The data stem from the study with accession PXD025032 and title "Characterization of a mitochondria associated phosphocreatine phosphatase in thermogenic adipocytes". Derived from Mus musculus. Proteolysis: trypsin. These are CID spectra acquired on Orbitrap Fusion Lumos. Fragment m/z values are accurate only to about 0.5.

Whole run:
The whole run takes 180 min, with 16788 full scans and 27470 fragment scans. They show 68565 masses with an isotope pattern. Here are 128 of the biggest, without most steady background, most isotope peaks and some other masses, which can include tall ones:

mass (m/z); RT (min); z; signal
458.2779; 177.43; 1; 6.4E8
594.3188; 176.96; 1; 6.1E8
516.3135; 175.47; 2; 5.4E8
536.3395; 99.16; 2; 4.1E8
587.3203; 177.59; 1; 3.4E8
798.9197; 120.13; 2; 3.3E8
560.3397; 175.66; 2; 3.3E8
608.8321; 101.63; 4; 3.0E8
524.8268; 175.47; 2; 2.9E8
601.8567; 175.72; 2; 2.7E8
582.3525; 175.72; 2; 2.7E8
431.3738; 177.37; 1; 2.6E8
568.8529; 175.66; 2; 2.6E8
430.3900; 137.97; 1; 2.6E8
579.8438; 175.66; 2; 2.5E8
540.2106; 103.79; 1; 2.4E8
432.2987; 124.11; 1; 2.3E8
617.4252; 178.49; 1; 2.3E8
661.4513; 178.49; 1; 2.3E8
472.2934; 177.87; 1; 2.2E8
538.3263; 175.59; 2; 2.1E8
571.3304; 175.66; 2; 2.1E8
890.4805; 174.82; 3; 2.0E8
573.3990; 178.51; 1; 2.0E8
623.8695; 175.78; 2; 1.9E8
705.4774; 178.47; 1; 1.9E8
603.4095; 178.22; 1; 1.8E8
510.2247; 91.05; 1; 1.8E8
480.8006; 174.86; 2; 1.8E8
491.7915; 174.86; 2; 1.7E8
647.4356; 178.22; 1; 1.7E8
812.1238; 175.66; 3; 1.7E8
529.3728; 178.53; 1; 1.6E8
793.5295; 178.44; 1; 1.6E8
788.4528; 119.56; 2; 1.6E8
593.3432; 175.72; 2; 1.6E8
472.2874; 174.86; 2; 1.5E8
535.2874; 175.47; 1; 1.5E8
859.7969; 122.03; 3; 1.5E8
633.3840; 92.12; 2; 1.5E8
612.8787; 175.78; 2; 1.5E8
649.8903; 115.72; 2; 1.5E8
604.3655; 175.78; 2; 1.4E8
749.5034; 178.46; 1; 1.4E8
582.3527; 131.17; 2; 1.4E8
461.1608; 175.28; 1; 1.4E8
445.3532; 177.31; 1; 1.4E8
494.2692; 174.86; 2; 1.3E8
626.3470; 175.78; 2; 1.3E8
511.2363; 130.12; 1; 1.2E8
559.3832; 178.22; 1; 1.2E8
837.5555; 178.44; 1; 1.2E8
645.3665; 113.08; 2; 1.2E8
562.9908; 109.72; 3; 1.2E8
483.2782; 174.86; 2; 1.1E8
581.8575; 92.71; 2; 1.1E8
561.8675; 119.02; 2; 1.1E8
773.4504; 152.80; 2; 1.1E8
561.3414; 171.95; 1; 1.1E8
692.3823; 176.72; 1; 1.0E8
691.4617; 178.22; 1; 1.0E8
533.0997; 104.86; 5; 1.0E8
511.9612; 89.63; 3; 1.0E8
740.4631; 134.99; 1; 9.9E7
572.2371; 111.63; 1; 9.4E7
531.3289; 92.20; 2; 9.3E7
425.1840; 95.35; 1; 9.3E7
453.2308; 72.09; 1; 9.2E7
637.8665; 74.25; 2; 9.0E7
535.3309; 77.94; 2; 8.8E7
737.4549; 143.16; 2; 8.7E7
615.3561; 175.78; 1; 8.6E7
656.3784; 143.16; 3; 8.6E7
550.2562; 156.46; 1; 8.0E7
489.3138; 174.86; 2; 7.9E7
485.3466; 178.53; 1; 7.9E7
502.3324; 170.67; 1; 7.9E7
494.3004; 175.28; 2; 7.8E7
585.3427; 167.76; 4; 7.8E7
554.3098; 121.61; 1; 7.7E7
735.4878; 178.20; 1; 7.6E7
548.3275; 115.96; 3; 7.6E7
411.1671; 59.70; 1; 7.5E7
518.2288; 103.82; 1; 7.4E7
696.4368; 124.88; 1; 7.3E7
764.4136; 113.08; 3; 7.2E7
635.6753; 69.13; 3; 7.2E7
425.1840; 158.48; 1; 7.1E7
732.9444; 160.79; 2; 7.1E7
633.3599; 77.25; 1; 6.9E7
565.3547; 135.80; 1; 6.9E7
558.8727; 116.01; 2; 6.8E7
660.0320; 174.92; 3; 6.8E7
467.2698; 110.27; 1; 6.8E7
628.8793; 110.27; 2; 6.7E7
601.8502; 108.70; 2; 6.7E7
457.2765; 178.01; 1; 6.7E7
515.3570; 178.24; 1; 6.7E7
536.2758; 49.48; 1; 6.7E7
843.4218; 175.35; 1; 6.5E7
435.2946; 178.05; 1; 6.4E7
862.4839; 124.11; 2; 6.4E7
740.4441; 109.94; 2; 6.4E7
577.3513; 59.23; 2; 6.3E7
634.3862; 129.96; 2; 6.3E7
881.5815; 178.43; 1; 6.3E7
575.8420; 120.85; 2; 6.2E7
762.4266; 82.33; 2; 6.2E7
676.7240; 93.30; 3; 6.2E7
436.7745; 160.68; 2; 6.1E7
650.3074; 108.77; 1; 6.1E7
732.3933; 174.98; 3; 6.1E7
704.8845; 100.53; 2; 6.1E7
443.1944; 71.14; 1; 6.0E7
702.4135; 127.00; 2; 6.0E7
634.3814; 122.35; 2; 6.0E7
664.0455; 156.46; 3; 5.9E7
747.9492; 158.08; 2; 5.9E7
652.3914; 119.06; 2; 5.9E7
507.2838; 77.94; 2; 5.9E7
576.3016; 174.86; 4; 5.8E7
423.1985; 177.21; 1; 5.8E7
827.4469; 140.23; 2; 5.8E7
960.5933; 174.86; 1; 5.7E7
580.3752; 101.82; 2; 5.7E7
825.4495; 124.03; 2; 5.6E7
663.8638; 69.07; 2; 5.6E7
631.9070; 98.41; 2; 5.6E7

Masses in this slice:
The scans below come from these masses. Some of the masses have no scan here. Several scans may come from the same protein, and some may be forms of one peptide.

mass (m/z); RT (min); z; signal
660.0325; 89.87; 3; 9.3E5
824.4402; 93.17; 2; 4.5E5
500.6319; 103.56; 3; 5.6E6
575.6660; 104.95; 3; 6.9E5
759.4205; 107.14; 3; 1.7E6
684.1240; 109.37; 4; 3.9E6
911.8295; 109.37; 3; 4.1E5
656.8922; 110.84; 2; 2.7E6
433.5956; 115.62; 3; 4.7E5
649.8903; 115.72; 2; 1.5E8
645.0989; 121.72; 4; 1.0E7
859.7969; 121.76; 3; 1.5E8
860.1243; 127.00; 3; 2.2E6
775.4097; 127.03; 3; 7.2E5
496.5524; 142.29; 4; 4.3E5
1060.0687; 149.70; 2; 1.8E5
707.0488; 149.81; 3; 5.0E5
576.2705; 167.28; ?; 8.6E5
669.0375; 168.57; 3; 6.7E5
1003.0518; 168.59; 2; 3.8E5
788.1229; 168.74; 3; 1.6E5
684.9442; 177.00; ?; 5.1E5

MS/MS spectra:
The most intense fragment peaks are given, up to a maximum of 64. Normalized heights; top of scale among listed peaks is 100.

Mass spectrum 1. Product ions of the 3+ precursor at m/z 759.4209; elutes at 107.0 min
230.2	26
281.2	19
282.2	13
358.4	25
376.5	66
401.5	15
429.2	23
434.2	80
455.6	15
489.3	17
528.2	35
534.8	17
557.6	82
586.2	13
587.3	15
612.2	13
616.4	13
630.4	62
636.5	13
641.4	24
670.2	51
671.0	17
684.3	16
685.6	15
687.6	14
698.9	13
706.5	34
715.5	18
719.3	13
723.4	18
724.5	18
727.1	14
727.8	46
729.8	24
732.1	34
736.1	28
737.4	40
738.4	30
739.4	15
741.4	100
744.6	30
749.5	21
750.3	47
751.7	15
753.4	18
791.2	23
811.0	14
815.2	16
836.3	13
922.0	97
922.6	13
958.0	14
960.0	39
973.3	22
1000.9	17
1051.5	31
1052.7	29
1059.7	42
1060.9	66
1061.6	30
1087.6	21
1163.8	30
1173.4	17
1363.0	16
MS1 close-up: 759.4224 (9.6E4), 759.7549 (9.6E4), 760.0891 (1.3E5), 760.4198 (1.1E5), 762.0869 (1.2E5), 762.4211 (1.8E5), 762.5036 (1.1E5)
Explained peaks: b1+ 358.4; a2+ 401.5; b2+ 429.2; y4+ 434.2; b3+ 528.2; b6++ 557.6; y6+ 636.5; b4+ 641.4; b8++ 670.2; y7+ 723.4; y8+ 836.3; b13++ 922.0; b14++ 958.0; y16++ 960.0; b16++ 1051.5; y11+ 1163.8
Peptide call: (+229.16)-QAVLDK(+229.16)PETLSSDASTR
How sure: confident, 99%
Protein: Very long-chain specific acyl-CoA dehydrogenase, mitochondrial (Acadvl, P50544)

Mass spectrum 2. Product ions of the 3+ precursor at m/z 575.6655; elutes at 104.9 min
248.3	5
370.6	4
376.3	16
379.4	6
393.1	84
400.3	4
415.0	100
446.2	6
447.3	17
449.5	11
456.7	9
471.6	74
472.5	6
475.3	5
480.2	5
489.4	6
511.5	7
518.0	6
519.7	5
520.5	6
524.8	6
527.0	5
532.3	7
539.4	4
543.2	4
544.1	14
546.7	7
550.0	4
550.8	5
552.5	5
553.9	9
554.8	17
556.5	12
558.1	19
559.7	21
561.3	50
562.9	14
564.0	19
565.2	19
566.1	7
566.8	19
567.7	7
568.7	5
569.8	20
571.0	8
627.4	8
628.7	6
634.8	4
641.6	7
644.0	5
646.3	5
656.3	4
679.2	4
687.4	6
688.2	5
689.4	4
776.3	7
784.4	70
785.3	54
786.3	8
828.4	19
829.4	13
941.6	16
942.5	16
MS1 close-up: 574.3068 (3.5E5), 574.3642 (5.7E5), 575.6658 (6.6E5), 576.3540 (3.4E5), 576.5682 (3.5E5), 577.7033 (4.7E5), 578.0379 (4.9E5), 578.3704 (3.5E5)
Explained peaks: y7++ 393.1; y8++ 449.5; b7++ 471.6; p-H2O+++ 569.8; y12++ 656.3; y6+ 687.4; y7+ 784.4; b6+ 828.4; b6+ M+1 829.4; b7+ 941.6
Peptide call: (+229.16)-LAQSQALPPSSLQR
How sure: probable, 90%
Protein: Nicastrin (Ncstn, P57716)

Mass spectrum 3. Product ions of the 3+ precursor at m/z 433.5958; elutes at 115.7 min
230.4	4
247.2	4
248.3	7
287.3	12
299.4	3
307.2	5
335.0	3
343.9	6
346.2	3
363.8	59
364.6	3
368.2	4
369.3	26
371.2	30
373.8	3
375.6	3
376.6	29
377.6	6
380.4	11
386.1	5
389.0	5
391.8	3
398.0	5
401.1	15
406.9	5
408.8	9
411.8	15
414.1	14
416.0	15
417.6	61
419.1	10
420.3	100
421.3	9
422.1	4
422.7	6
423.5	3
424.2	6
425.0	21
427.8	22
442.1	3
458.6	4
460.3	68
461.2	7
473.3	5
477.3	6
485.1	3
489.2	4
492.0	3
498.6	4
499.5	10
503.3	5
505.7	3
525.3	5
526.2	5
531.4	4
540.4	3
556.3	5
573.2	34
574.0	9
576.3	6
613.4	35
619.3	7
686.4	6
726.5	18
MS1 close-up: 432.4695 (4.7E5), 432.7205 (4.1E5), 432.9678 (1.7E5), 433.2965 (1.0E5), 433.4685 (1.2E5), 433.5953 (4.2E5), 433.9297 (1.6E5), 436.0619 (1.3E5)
Explained peaks: y5++ 287.3; y3+ 346.2; b5++ 363.8; y7++ 401.1; b6++ 420.3; p-H2O+++ 427.8; y4+ 460.3; y4+ M+1 461.2; b3+ 499.5; y5+ 573.2; b4+ 613.4; y6+ 686.4; b5+ 726.5
Peptide call: (+229.16)-VAVNILNNGR
How sure: confident, 99%
Protein: Very long-chain specific acyl-CoA dehydrogenase, mitochondrial (Acadvl, P50544)

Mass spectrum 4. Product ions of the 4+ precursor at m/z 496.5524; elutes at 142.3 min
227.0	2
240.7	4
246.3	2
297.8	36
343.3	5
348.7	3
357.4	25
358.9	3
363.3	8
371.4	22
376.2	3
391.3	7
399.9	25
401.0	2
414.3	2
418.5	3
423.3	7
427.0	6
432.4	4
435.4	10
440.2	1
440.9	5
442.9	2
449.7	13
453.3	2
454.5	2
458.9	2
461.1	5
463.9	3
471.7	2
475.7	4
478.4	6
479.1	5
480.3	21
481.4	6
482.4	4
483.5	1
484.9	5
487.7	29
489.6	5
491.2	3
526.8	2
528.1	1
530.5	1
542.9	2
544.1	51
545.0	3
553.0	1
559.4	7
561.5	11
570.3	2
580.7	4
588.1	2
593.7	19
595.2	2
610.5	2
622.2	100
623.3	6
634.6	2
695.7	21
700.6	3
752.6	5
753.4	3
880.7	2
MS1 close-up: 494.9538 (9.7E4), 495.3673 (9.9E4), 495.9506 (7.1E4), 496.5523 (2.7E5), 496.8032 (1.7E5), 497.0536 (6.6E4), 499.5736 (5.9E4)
Explained peaks: b3++ 297.8; b1+ 343.3; y7+++ 363.3; b4++ 371.4; b5++ 399.9; b6++ 449.7; b2+ 480.3; b2+ M+1 481.4; y6++ 487.7; y7++ 544.1; y8++ 593.7; y9++ 622.2; y10++ 695.7; y11++ 752.6
Peptide call: (+229.16)-IHNFGVIQEK(+229.16)LAR
How sure: confident, 99%
Protein: Very long-chain specific acyl-CoA dehydrogenase, mitochondrial (Acadvl, P50544)

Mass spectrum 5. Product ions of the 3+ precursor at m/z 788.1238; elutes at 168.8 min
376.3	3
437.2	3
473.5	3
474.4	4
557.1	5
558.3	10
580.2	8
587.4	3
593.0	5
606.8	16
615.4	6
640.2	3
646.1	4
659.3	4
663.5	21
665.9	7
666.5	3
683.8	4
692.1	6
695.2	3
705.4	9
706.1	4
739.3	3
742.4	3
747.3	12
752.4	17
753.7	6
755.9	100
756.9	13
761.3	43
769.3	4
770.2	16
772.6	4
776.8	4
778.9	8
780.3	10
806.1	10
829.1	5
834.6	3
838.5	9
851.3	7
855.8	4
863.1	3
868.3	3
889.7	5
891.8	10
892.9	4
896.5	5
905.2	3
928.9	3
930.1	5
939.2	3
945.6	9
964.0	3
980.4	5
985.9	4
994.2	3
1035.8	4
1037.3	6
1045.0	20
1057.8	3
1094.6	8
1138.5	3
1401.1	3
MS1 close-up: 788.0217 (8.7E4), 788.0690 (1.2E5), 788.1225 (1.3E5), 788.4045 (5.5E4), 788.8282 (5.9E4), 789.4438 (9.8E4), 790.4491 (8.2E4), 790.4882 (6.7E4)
Explained peaks: y3+ 580.2; b1+ 587.4; b7++ 606.8; b8++ 663.5; y4+ 695.2; b10-H2O++ or y12++ 747.3; y5+ 752.4; b11++ 806.1; b12++ 834.6; y6+ 851.3; b13++ 891.8; y7+ 980.4; y8+ 1037.3
Peptide call: (+229.16)-K(+229.16)VPSENVLGEVGDGFK(+229.16)
How sure: confident, 99%
Protein: Very long-chain specific acyl-CoA dehydrogenase, mitochondrial (Acadvl, P50544)

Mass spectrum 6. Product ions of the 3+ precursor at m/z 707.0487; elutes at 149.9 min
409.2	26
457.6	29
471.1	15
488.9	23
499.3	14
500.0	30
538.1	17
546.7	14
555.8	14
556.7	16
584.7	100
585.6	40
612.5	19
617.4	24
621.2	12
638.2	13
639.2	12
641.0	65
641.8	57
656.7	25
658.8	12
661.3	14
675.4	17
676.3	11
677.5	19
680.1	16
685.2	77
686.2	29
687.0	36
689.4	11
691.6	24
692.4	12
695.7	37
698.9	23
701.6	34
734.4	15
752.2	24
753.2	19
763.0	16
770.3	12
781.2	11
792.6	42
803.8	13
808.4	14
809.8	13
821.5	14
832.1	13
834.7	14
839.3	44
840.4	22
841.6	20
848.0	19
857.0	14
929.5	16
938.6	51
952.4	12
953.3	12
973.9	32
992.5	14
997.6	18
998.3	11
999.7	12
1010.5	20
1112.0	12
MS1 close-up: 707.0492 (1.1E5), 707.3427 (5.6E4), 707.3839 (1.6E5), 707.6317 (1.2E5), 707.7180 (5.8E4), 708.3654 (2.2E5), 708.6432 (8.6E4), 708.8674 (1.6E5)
Explained peaks: y3+ 409.2; b9++ 555.8; b10++ 584.7; y5+ 638.2; b11++ 641.0; y13++ or b12-H2O++ 675.4; y6+ 752.2; b5+ 770.3; y16++ 832.1; y7+ 839.3; y7+ M+1 840.4; y8+ 952.4
Peptide call: (+229.16)-QVPSELGGLGLSNTQYAR
How sure: confident, 99%
Protein: Very long-chain specific acyl-CoA dehydrogenase, mitochondrial (Acadvl, P50544)

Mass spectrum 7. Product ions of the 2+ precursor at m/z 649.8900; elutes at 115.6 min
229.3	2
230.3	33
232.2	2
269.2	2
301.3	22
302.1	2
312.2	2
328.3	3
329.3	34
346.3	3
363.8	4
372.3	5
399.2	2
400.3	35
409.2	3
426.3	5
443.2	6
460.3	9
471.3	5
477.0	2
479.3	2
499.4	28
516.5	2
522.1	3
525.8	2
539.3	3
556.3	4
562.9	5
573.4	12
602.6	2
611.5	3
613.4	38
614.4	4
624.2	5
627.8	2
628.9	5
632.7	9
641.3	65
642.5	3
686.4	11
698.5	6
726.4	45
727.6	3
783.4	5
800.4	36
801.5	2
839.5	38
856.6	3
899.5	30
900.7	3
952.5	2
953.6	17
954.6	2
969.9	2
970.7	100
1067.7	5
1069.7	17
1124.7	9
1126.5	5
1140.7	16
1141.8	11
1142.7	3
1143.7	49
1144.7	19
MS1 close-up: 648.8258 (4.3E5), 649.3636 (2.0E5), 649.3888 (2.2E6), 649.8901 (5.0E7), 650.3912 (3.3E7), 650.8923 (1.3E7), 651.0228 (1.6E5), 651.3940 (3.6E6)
The same neutral mass as scan 3, in a different charge state and at about the same time. Recurring here: scan 3's b3+, b4+, b5+, y3+, y4+, y5+ and y6+.
Explained peaks: y2+ 232.2; a1+ 301.3; b1+ 329.3; y3+ 346.3; a2+ 372.3; b2+ 400.3; y4-NH3+ 443.2; y4+ 460.3; a3+ 471.3; b3+ 499.4; y5-NH3+ 556.3; y5+ 573.4; b4+ 613.4; b4+ M+1 614.4; p-H2O++ 641.3; y6+ 686.4; a5+ 698.5; b5+ 726.4; b5+ M+1 727.6; y7-NH3+ 783.4; y7+ 800.4; y7+ M+1 801.5; b6+ 839.5; y8+ 899.5; y8+ M+1 900.7; y9-H2O+ 952.5; b7+ or y9-NH3+ 953.6; y9+ 970.7; b8+ 1067.7; b9+ 1124.7
Peptide call: (+229.16)-VAVNILNNGR
How sure: confident, 99%
Protein: Very long-chain specific acyl-CoA dehydrogenase, mitochondrial (Acadvl, P50544)

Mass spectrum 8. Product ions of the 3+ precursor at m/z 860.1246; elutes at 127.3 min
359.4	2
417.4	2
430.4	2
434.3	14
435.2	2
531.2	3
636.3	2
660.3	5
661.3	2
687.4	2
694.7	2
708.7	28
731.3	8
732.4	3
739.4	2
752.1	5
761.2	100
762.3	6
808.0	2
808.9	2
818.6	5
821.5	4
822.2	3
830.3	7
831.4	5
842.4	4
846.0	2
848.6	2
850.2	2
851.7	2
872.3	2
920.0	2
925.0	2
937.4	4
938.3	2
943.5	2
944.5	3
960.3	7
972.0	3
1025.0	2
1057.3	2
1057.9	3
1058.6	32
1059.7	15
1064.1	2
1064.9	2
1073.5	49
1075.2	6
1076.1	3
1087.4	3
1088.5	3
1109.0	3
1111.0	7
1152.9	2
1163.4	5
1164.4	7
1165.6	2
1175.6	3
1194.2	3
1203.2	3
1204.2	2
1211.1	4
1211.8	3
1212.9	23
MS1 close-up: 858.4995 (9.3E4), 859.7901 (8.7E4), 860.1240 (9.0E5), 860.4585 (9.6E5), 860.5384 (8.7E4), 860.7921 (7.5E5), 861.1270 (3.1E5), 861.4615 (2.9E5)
Relative to scan 1, this peptide measures about 302.11 Da heavier. The peaks in common include scan 1's y4+ and y11+. Shifted by that mass, divided by the ion's charge: that scan's b1+ to 660.3 (b4+ here), b2+ to 731.3 (b5+ here), b3+ to 830.3 (b6+ here), b4+ to 943.5 (b7+ here), b6++ to 708.7 (b9++ here).
Explained peaks: y4+ 434.3; y4+ M+1 435.2; b4+ 660.3; b4+ M+1 661.3; b9++ 708.7; b5+ 731.3; b5+ M+1 732.4; y12++ 761.2; b11++ 821.5; b6+ 830.3; b6+ M+1 831.4; y9+ 937.4; y9+ M+1 938.3; b7+ 943.5; b14++ 972.0; b8+ 1058.6; b8+ M+1 1059.7; b16++ 1073.5; y18++ 1075.2; y11+ 1163.4
Peptide call: (+229.16)-EATQ(+0.98)AVLDK(+229.16)PETLSSDASTR
How sure: confident, 98%
Protein: Very long-chain specific acyl-CoA dehydrogenase, mitochondrial (Acadvl, P50544)

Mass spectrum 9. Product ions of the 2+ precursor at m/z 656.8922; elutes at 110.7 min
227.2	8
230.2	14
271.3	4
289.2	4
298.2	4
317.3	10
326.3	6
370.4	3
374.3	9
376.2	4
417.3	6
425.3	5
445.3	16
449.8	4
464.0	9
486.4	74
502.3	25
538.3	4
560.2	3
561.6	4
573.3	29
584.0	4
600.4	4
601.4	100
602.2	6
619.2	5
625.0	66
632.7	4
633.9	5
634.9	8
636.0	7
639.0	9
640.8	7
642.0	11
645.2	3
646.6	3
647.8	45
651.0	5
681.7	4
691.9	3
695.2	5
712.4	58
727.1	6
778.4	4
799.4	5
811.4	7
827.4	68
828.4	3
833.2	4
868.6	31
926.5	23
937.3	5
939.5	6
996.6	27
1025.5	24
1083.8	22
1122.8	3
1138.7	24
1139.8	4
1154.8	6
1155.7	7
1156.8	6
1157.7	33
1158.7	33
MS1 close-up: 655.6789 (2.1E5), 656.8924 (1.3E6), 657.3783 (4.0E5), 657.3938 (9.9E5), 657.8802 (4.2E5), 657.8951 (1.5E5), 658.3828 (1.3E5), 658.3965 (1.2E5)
Explained peaks: y2-NH3+ 271.3; a1+ 289.2; b1+ 317.3; y3-NH3+ 370.4; b2+ 374.3; a3+ 417.3; b3+ 445.3; y4+ 486.4; b4+ 502.3; b5+ 601.4; p-H2O++ 647.8; y6+ 712.4; b7+ 827.4; b7+ M+1 828.4; y8+ 868.6; b8+ 926.5; y9+ 939.5; y10+ 996.6; b9+ 1025.5; b10+ 1138.7; b10+ M+1 1139.8
Peptide call: (+229.16)-SGAGVPEVVLR
How sure: confident, 99%
Protein: Nicastrin (Ncstn, P57716)

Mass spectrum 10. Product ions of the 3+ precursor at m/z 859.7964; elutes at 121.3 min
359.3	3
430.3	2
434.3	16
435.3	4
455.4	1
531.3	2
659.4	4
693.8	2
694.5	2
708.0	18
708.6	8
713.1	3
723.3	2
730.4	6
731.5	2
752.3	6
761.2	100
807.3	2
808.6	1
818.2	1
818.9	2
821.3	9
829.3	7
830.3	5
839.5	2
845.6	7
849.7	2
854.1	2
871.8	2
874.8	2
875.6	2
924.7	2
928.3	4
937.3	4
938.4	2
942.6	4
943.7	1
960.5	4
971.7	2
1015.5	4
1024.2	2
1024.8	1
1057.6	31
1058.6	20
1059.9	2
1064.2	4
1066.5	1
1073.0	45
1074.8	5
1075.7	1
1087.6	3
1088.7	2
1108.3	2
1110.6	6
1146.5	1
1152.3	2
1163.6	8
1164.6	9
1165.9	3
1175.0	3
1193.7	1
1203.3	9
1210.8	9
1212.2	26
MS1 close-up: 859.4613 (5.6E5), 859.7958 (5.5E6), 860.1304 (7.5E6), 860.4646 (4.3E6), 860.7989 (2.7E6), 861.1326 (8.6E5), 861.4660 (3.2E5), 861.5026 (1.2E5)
Against scan 8, this peptide measures about 0.98 Da lighter. The peaks in common include that scan's b11++, b16++, y4+, y9+, y11+ and y12++.
Explained peaks: b1+ 359.3; b2+ 430.3; y4+ 434.3; y4+ M+1 435.3; b4+ 659.4; b9++ 708.0; b5+ 730.4; b5+ M+1 731.5; y12++ 761.2; b11++ 821.3; b6+ 829.3; y9+ 937.3; y9+ M+1 938.4; b7+ 942.6; b7+ M+1 943.7; y17++ 1024.2; b8+ 1057.6; b8+ M+1 1058.6; y10+ 1066.5; b16++ 1073.0; b17++ 1108.3; y11+ 1163.6
Peptide call: (+229.16)-EATQAVLDK(+229.16)PETLSSDASTR
How sure: confident, 99%
Protein: Very long-chain specific acyl-CoA dehydrogenase, mitochondrial (Acadvl, P50544)

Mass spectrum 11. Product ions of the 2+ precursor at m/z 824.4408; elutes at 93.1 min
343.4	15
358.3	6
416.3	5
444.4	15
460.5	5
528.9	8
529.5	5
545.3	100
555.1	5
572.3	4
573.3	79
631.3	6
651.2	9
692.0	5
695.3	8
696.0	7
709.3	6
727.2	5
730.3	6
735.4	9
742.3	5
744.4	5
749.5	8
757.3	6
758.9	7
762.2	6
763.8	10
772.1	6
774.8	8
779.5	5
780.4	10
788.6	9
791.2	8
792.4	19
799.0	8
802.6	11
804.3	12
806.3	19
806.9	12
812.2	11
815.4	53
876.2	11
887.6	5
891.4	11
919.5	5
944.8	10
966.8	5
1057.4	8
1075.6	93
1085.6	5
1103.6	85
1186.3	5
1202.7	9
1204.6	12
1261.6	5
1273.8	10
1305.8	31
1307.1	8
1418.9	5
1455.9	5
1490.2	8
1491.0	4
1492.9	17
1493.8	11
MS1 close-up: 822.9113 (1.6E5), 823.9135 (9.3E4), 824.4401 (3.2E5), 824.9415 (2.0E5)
Explained peaks: b1+ 343.4; y3-NH3+ 358.3; a2+ 416.3; b2+ 444.4; y5+ or a3+ 545.3; b3+ 573.3; y7-NH3+ 730.3; b5+ 757.3; y8+ 804.3; p-H2O++ 815.4; y9+ 891.4; y11+ 1075.6; b9-H2O+ 1085.6; b9+ 1103.6; b10+ 1202.7; y12+ 1204.6; b11+ 1273.8; y13+ 1305.8; b13-H2O+ 1455.9
Peptide call: (+229.16)-LTEPSSGSDVASIR
How sure: confident, 99%
Protein: Very long-chain specific acyl-CoA dehydrogenase, mitochondrial (Acadvl, P50544)

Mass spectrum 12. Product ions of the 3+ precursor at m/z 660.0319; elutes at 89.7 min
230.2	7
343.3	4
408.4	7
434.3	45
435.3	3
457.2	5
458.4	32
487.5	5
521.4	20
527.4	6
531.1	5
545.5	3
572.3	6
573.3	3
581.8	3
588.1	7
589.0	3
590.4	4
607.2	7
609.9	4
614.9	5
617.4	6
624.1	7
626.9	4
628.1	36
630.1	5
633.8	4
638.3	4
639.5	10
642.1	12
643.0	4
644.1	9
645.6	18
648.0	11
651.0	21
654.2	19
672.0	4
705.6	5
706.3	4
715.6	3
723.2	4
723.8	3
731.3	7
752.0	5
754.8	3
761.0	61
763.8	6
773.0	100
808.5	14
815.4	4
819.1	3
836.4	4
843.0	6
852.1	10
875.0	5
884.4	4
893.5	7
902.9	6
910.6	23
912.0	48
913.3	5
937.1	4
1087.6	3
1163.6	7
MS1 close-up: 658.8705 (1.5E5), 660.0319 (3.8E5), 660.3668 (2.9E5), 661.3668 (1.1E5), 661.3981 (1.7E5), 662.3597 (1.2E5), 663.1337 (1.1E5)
Relative to scan 1, the neutral mass is about 298.17 Da lighter. The peaks in common include that scan's y4+, y8+ and y11+. Shifted by that mass, divided by the ion's charge: that scan's b4+ to 343.3 (b1+ here), b8++ to 521.4 (b5++ here), b13++ to 773.0 (b10++ here), b14++ to 808.5 (b11++ here).
Explained peaks: b1+ 343.3; y4+ 434.3; y4+ M+1 435.3; b2+ 458.4; b5++ 521.4; b7++ 628.1; p-H2O+++ 654.2; b8++ 672.0; b9++ 715.6; y12++ 761.0; b10++ 773.0; b11++ 808.5; y8+ 836.4; b12++ 852.1; y11+ 1163.6
Peptide call: (+229.16)-LDK(+229.16)PETLSSDASTR
How sure: confident, 99%
Protein: Very long-chain specific acyl-CoA dehydrogenase, mitochondrial (Acadvl, P50544)

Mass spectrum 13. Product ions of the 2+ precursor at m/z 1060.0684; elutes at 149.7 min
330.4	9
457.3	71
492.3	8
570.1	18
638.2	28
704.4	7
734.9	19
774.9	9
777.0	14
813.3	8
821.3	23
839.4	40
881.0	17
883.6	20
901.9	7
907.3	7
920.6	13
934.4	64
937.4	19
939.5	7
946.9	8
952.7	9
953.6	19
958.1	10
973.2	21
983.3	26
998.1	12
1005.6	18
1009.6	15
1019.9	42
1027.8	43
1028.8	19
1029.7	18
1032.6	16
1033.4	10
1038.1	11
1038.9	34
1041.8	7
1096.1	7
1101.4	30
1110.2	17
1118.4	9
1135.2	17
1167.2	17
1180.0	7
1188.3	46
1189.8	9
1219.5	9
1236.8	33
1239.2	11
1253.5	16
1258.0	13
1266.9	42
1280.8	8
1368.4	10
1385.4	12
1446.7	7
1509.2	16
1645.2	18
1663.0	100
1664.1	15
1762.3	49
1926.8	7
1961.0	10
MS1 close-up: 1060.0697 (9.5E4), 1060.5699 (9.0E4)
The same neutral mass as scan 6, in a different charge state and at about the same time. Shared peaks include that scan's y5+, y7+ and y8+.
Explained peaks: a1+ 330.4; b2+ 457.3; y5+ 638.2; y7-H2O+ 821.3; y7+ 839.4; b6+ 883.6; y8+ 952.7; y9+ 1009.6; y12+ 1236.8; b11+ 1280.8; y16+ 1663.0; y16+ M+1 1664.1; y17+ 1762.3
Peptide call: (+229.16)-QVPSELGGLGLSNTQYAR
How sure: probable, 85%
Protein: Very long-chain specific acyl-CoA dehydrogenase, mitochondrial (Acadvl, P50544)

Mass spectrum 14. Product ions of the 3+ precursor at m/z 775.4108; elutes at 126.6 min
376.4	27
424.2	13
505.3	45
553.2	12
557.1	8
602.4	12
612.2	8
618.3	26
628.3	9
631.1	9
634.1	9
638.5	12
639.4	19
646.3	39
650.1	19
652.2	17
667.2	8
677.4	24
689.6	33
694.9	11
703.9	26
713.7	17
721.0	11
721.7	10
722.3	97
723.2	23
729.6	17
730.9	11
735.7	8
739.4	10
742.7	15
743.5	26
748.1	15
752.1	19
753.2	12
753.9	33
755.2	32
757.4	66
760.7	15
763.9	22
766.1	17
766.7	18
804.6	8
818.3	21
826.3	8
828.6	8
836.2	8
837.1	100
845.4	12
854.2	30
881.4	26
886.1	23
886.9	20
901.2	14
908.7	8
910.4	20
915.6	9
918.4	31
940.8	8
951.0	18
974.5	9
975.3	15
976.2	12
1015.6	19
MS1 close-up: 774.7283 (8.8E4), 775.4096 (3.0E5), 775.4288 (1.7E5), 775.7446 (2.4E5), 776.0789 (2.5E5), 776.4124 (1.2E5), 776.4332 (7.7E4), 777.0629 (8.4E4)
Explained peaks: y1+ 376.4; b3+ 424.2; y2+ 505.3; b4+ 553.2; y3+ 618.3; b5+ 652.2; y4+ 689.6; b10++ 703.9; y9++ 722.3; y5+ 804.6; y11++ 837.1; b13++ 854.2; b7+ 881.4; b14++ 910.4; y6+ 918.4; y13++ 951.0; y14++ 1015.6
Peptide call: FFEEVNDPAK(+229.16)NDALEK(+229.16)
How sure: confident, 99%
Protein: Very long-chain specific acyl-CoA dehydrogenase, mitochondrial (Acadvl, P50544)

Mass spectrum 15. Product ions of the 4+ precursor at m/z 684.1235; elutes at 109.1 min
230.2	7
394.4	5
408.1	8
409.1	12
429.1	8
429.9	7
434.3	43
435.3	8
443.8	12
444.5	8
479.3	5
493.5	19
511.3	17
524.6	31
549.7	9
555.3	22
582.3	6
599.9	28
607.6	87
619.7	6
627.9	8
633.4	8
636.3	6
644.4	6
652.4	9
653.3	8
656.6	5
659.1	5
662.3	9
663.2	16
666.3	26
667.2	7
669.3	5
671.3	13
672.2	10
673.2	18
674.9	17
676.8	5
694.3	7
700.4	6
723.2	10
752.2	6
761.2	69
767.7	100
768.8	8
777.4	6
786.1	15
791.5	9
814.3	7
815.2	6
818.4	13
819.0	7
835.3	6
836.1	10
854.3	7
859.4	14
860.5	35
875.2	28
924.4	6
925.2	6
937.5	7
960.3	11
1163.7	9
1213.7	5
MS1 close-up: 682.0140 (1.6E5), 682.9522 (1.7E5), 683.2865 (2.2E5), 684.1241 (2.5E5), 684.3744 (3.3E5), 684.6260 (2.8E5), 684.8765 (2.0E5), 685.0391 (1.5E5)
Relative to scan 10, this peptide measures about 156.10 Da heavier. Recurring here: scan 10's y4+, y9+, y11+ and y12++. Moved by the same mass, divided by the ion's charge: scan 10's b8+ to 1213.7 (b9+ here), b9++ to 786.1 (b10++ here).
Explained peaks: b5++ 408.1; y4+ 434.3; y4+ M+1 435.3; b6++ 443.8; b7++ 493.5; b10+++ or y10-H2O++ 524.6; b8++ 549.7; y11++ 582.3; b12+++ 599.9; b9++ 607.6; y6+ 636.3; b4-H2O+ 669.3; b14+++ 671.3; y7+ 723.2; y12++ 761.2; b17+++ 767.7; b10++ 786.1; y13++ 818.4; y8+ 836.1; y14++ 875.2; y15++ 924.4; y9+ 937.5; y16++ 960.3; y11+ 1163.7; b9+ 1213.7
Peptide call: (+229.16)-REATQAVLDK(+229.16)PETLSSDASTR
How sure: confident, 99%
Protein: Very long-chain specific acyl-CoA dehydrogenase, mitochondrial (Acadvl, P50544)

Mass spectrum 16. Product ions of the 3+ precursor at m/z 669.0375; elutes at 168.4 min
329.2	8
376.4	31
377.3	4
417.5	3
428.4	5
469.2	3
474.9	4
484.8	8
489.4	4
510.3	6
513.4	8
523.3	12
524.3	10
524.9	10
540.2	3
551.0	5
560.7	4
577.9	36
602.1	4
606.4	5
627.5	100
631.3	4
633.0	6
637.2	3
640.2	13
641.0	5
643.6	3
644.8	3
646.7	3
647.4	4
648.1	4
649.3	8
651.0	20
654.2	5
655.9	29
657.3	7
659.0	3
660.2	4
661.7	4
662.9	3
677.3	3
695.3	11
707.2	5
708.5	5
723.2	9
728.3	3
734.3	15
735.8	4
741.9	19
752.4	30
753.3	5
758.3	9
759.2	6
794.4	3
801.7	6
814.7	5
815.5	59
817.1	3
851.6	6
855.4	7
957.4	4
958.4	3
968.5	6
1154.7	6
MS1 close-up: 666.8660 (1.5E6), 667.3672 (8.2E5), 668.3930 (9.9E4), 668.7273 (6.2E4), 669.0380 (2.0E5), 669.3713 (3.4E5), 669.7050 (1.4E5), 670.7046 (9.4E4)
Relative to scan 5, the neutral mass is about 357.26 Da lighter. Shared peaks include scan 5's y4+, y5+ and y6+. Shifted by that mass, divided by the ion's charge: that scan's b8++ to 484.8 (b7++ here), b11++ to 627.5 (b10++ here), b12++ to 655.9 (b11++ here).
Explained peaks: b1+ 329.2; y1+ 376.4; y1+ M+1 377.3; b7++ 484.8; b3+ or b8++ 513.4; y2+ 523.3; b9++ 577.9; b10++ 627.5; b11++ 655.9; y4+ 695.3; y5-H2O+ 734.3; b13++ 741.9; y5+ 752.4; y5+ M+1 753.3; b14++ 815.5; y6+ 851.6; b6+ 855.4; b7+ 968.5; b9+ 1154.7
Peptide call: (+229.16)-VPSENVLGEVGDGFK(+229.16)
How sure: confident, 99%
Protein: Very long-chain specific acyl-CoA dehydrogenase, mitochondrial (Acadvl, P50544)

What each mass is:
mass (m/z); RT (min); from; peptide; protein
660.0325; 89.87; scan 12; (+229.16)-LDK(+229.16)PETLSSDASTR; Acadvl
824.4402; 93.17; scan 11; (+229.16)-LTEPSSGSDVASIR; Acadvl
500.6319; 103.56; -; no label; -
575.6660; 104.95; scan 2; (+229.16)-LAQSQALPPSSLQR; Ncstn
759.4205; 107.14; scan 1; (+229.16)-QAVLDK(+229.16)PETLSSDASTR; Acadvl
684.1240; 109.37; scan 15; (+229.16)-REATQAVLDK(+229.16)PETLSSDASTR; Acadvl
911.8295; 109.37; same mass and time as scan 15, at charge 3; (+229.16)-REATQAVLDK(+229.16)PETLSSDASTR; Acadvl
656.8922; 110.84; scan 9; (+229.16)-SGAGVPEVVLR; Ncstn
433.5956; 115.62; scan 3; (+229.16)-VAVNILNNGR; Acadvl
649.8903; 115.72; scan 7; (+229.16)-VAVNILNNGR; Acadvl
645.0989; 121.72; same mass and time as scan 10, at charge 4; (+229.16)-EATQAVLDK(+229.16)PETLSSDASTR; Acadvl
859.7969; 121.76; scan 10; (+229.16)-EATQAVLDK(+229.16)PETLSSDASTR; Acadvl
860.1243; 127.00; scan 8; (+229.16)-EATQ(+0.98)AVLDK(+229.16)PETLSSDASTR; Acadvl
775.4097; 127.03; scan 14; FFEEVNDPAK(+229.16)NDALEK(+229.16); Acadvl
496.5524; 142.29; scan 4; (+229.16)-IHNFGVIQEK(+229.16)LAR; Acadvl
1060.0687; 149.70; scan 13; (+229.16)-QVPSELGGLGLSNTQYAR; Acadvl
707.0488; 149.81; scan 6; (+229.16)-QVPSELGGLGLSNTQYAR; Acadvl
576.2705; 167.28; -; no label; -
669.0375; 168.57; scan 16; (+229.16)-VPSENVLGEVGDGFK(+229.16); Acadvl
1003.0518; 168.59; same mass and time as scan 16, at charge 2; (+229.16)-VPSENVLGEVGDGFK(+229.16); Acadvl
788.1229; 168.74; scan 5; (+229.16)-K(+229.16)VPSENVLGEVGDGFK(+229.16); Acadvl
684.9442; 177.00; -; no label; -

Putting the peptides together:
- Scans 1, 3, 4, 5, 6, 7, 8, 10, 11, 12, 13, 14, 15 and 16: 11 peptides of Very long-chain specific acyl-CoA dehydrogenase, mitochondrial (Acadvl, P50544). These scans cover residues 43-63, 113-128, 146-163, 217-230, 317-342 and 374-386 of its 656 residues.
- Scans 2 and 9: 2 peptides of Nicastrin (Ncstn, P57716). These scans cover residues 403-413 and 415-428 of its 708 residues.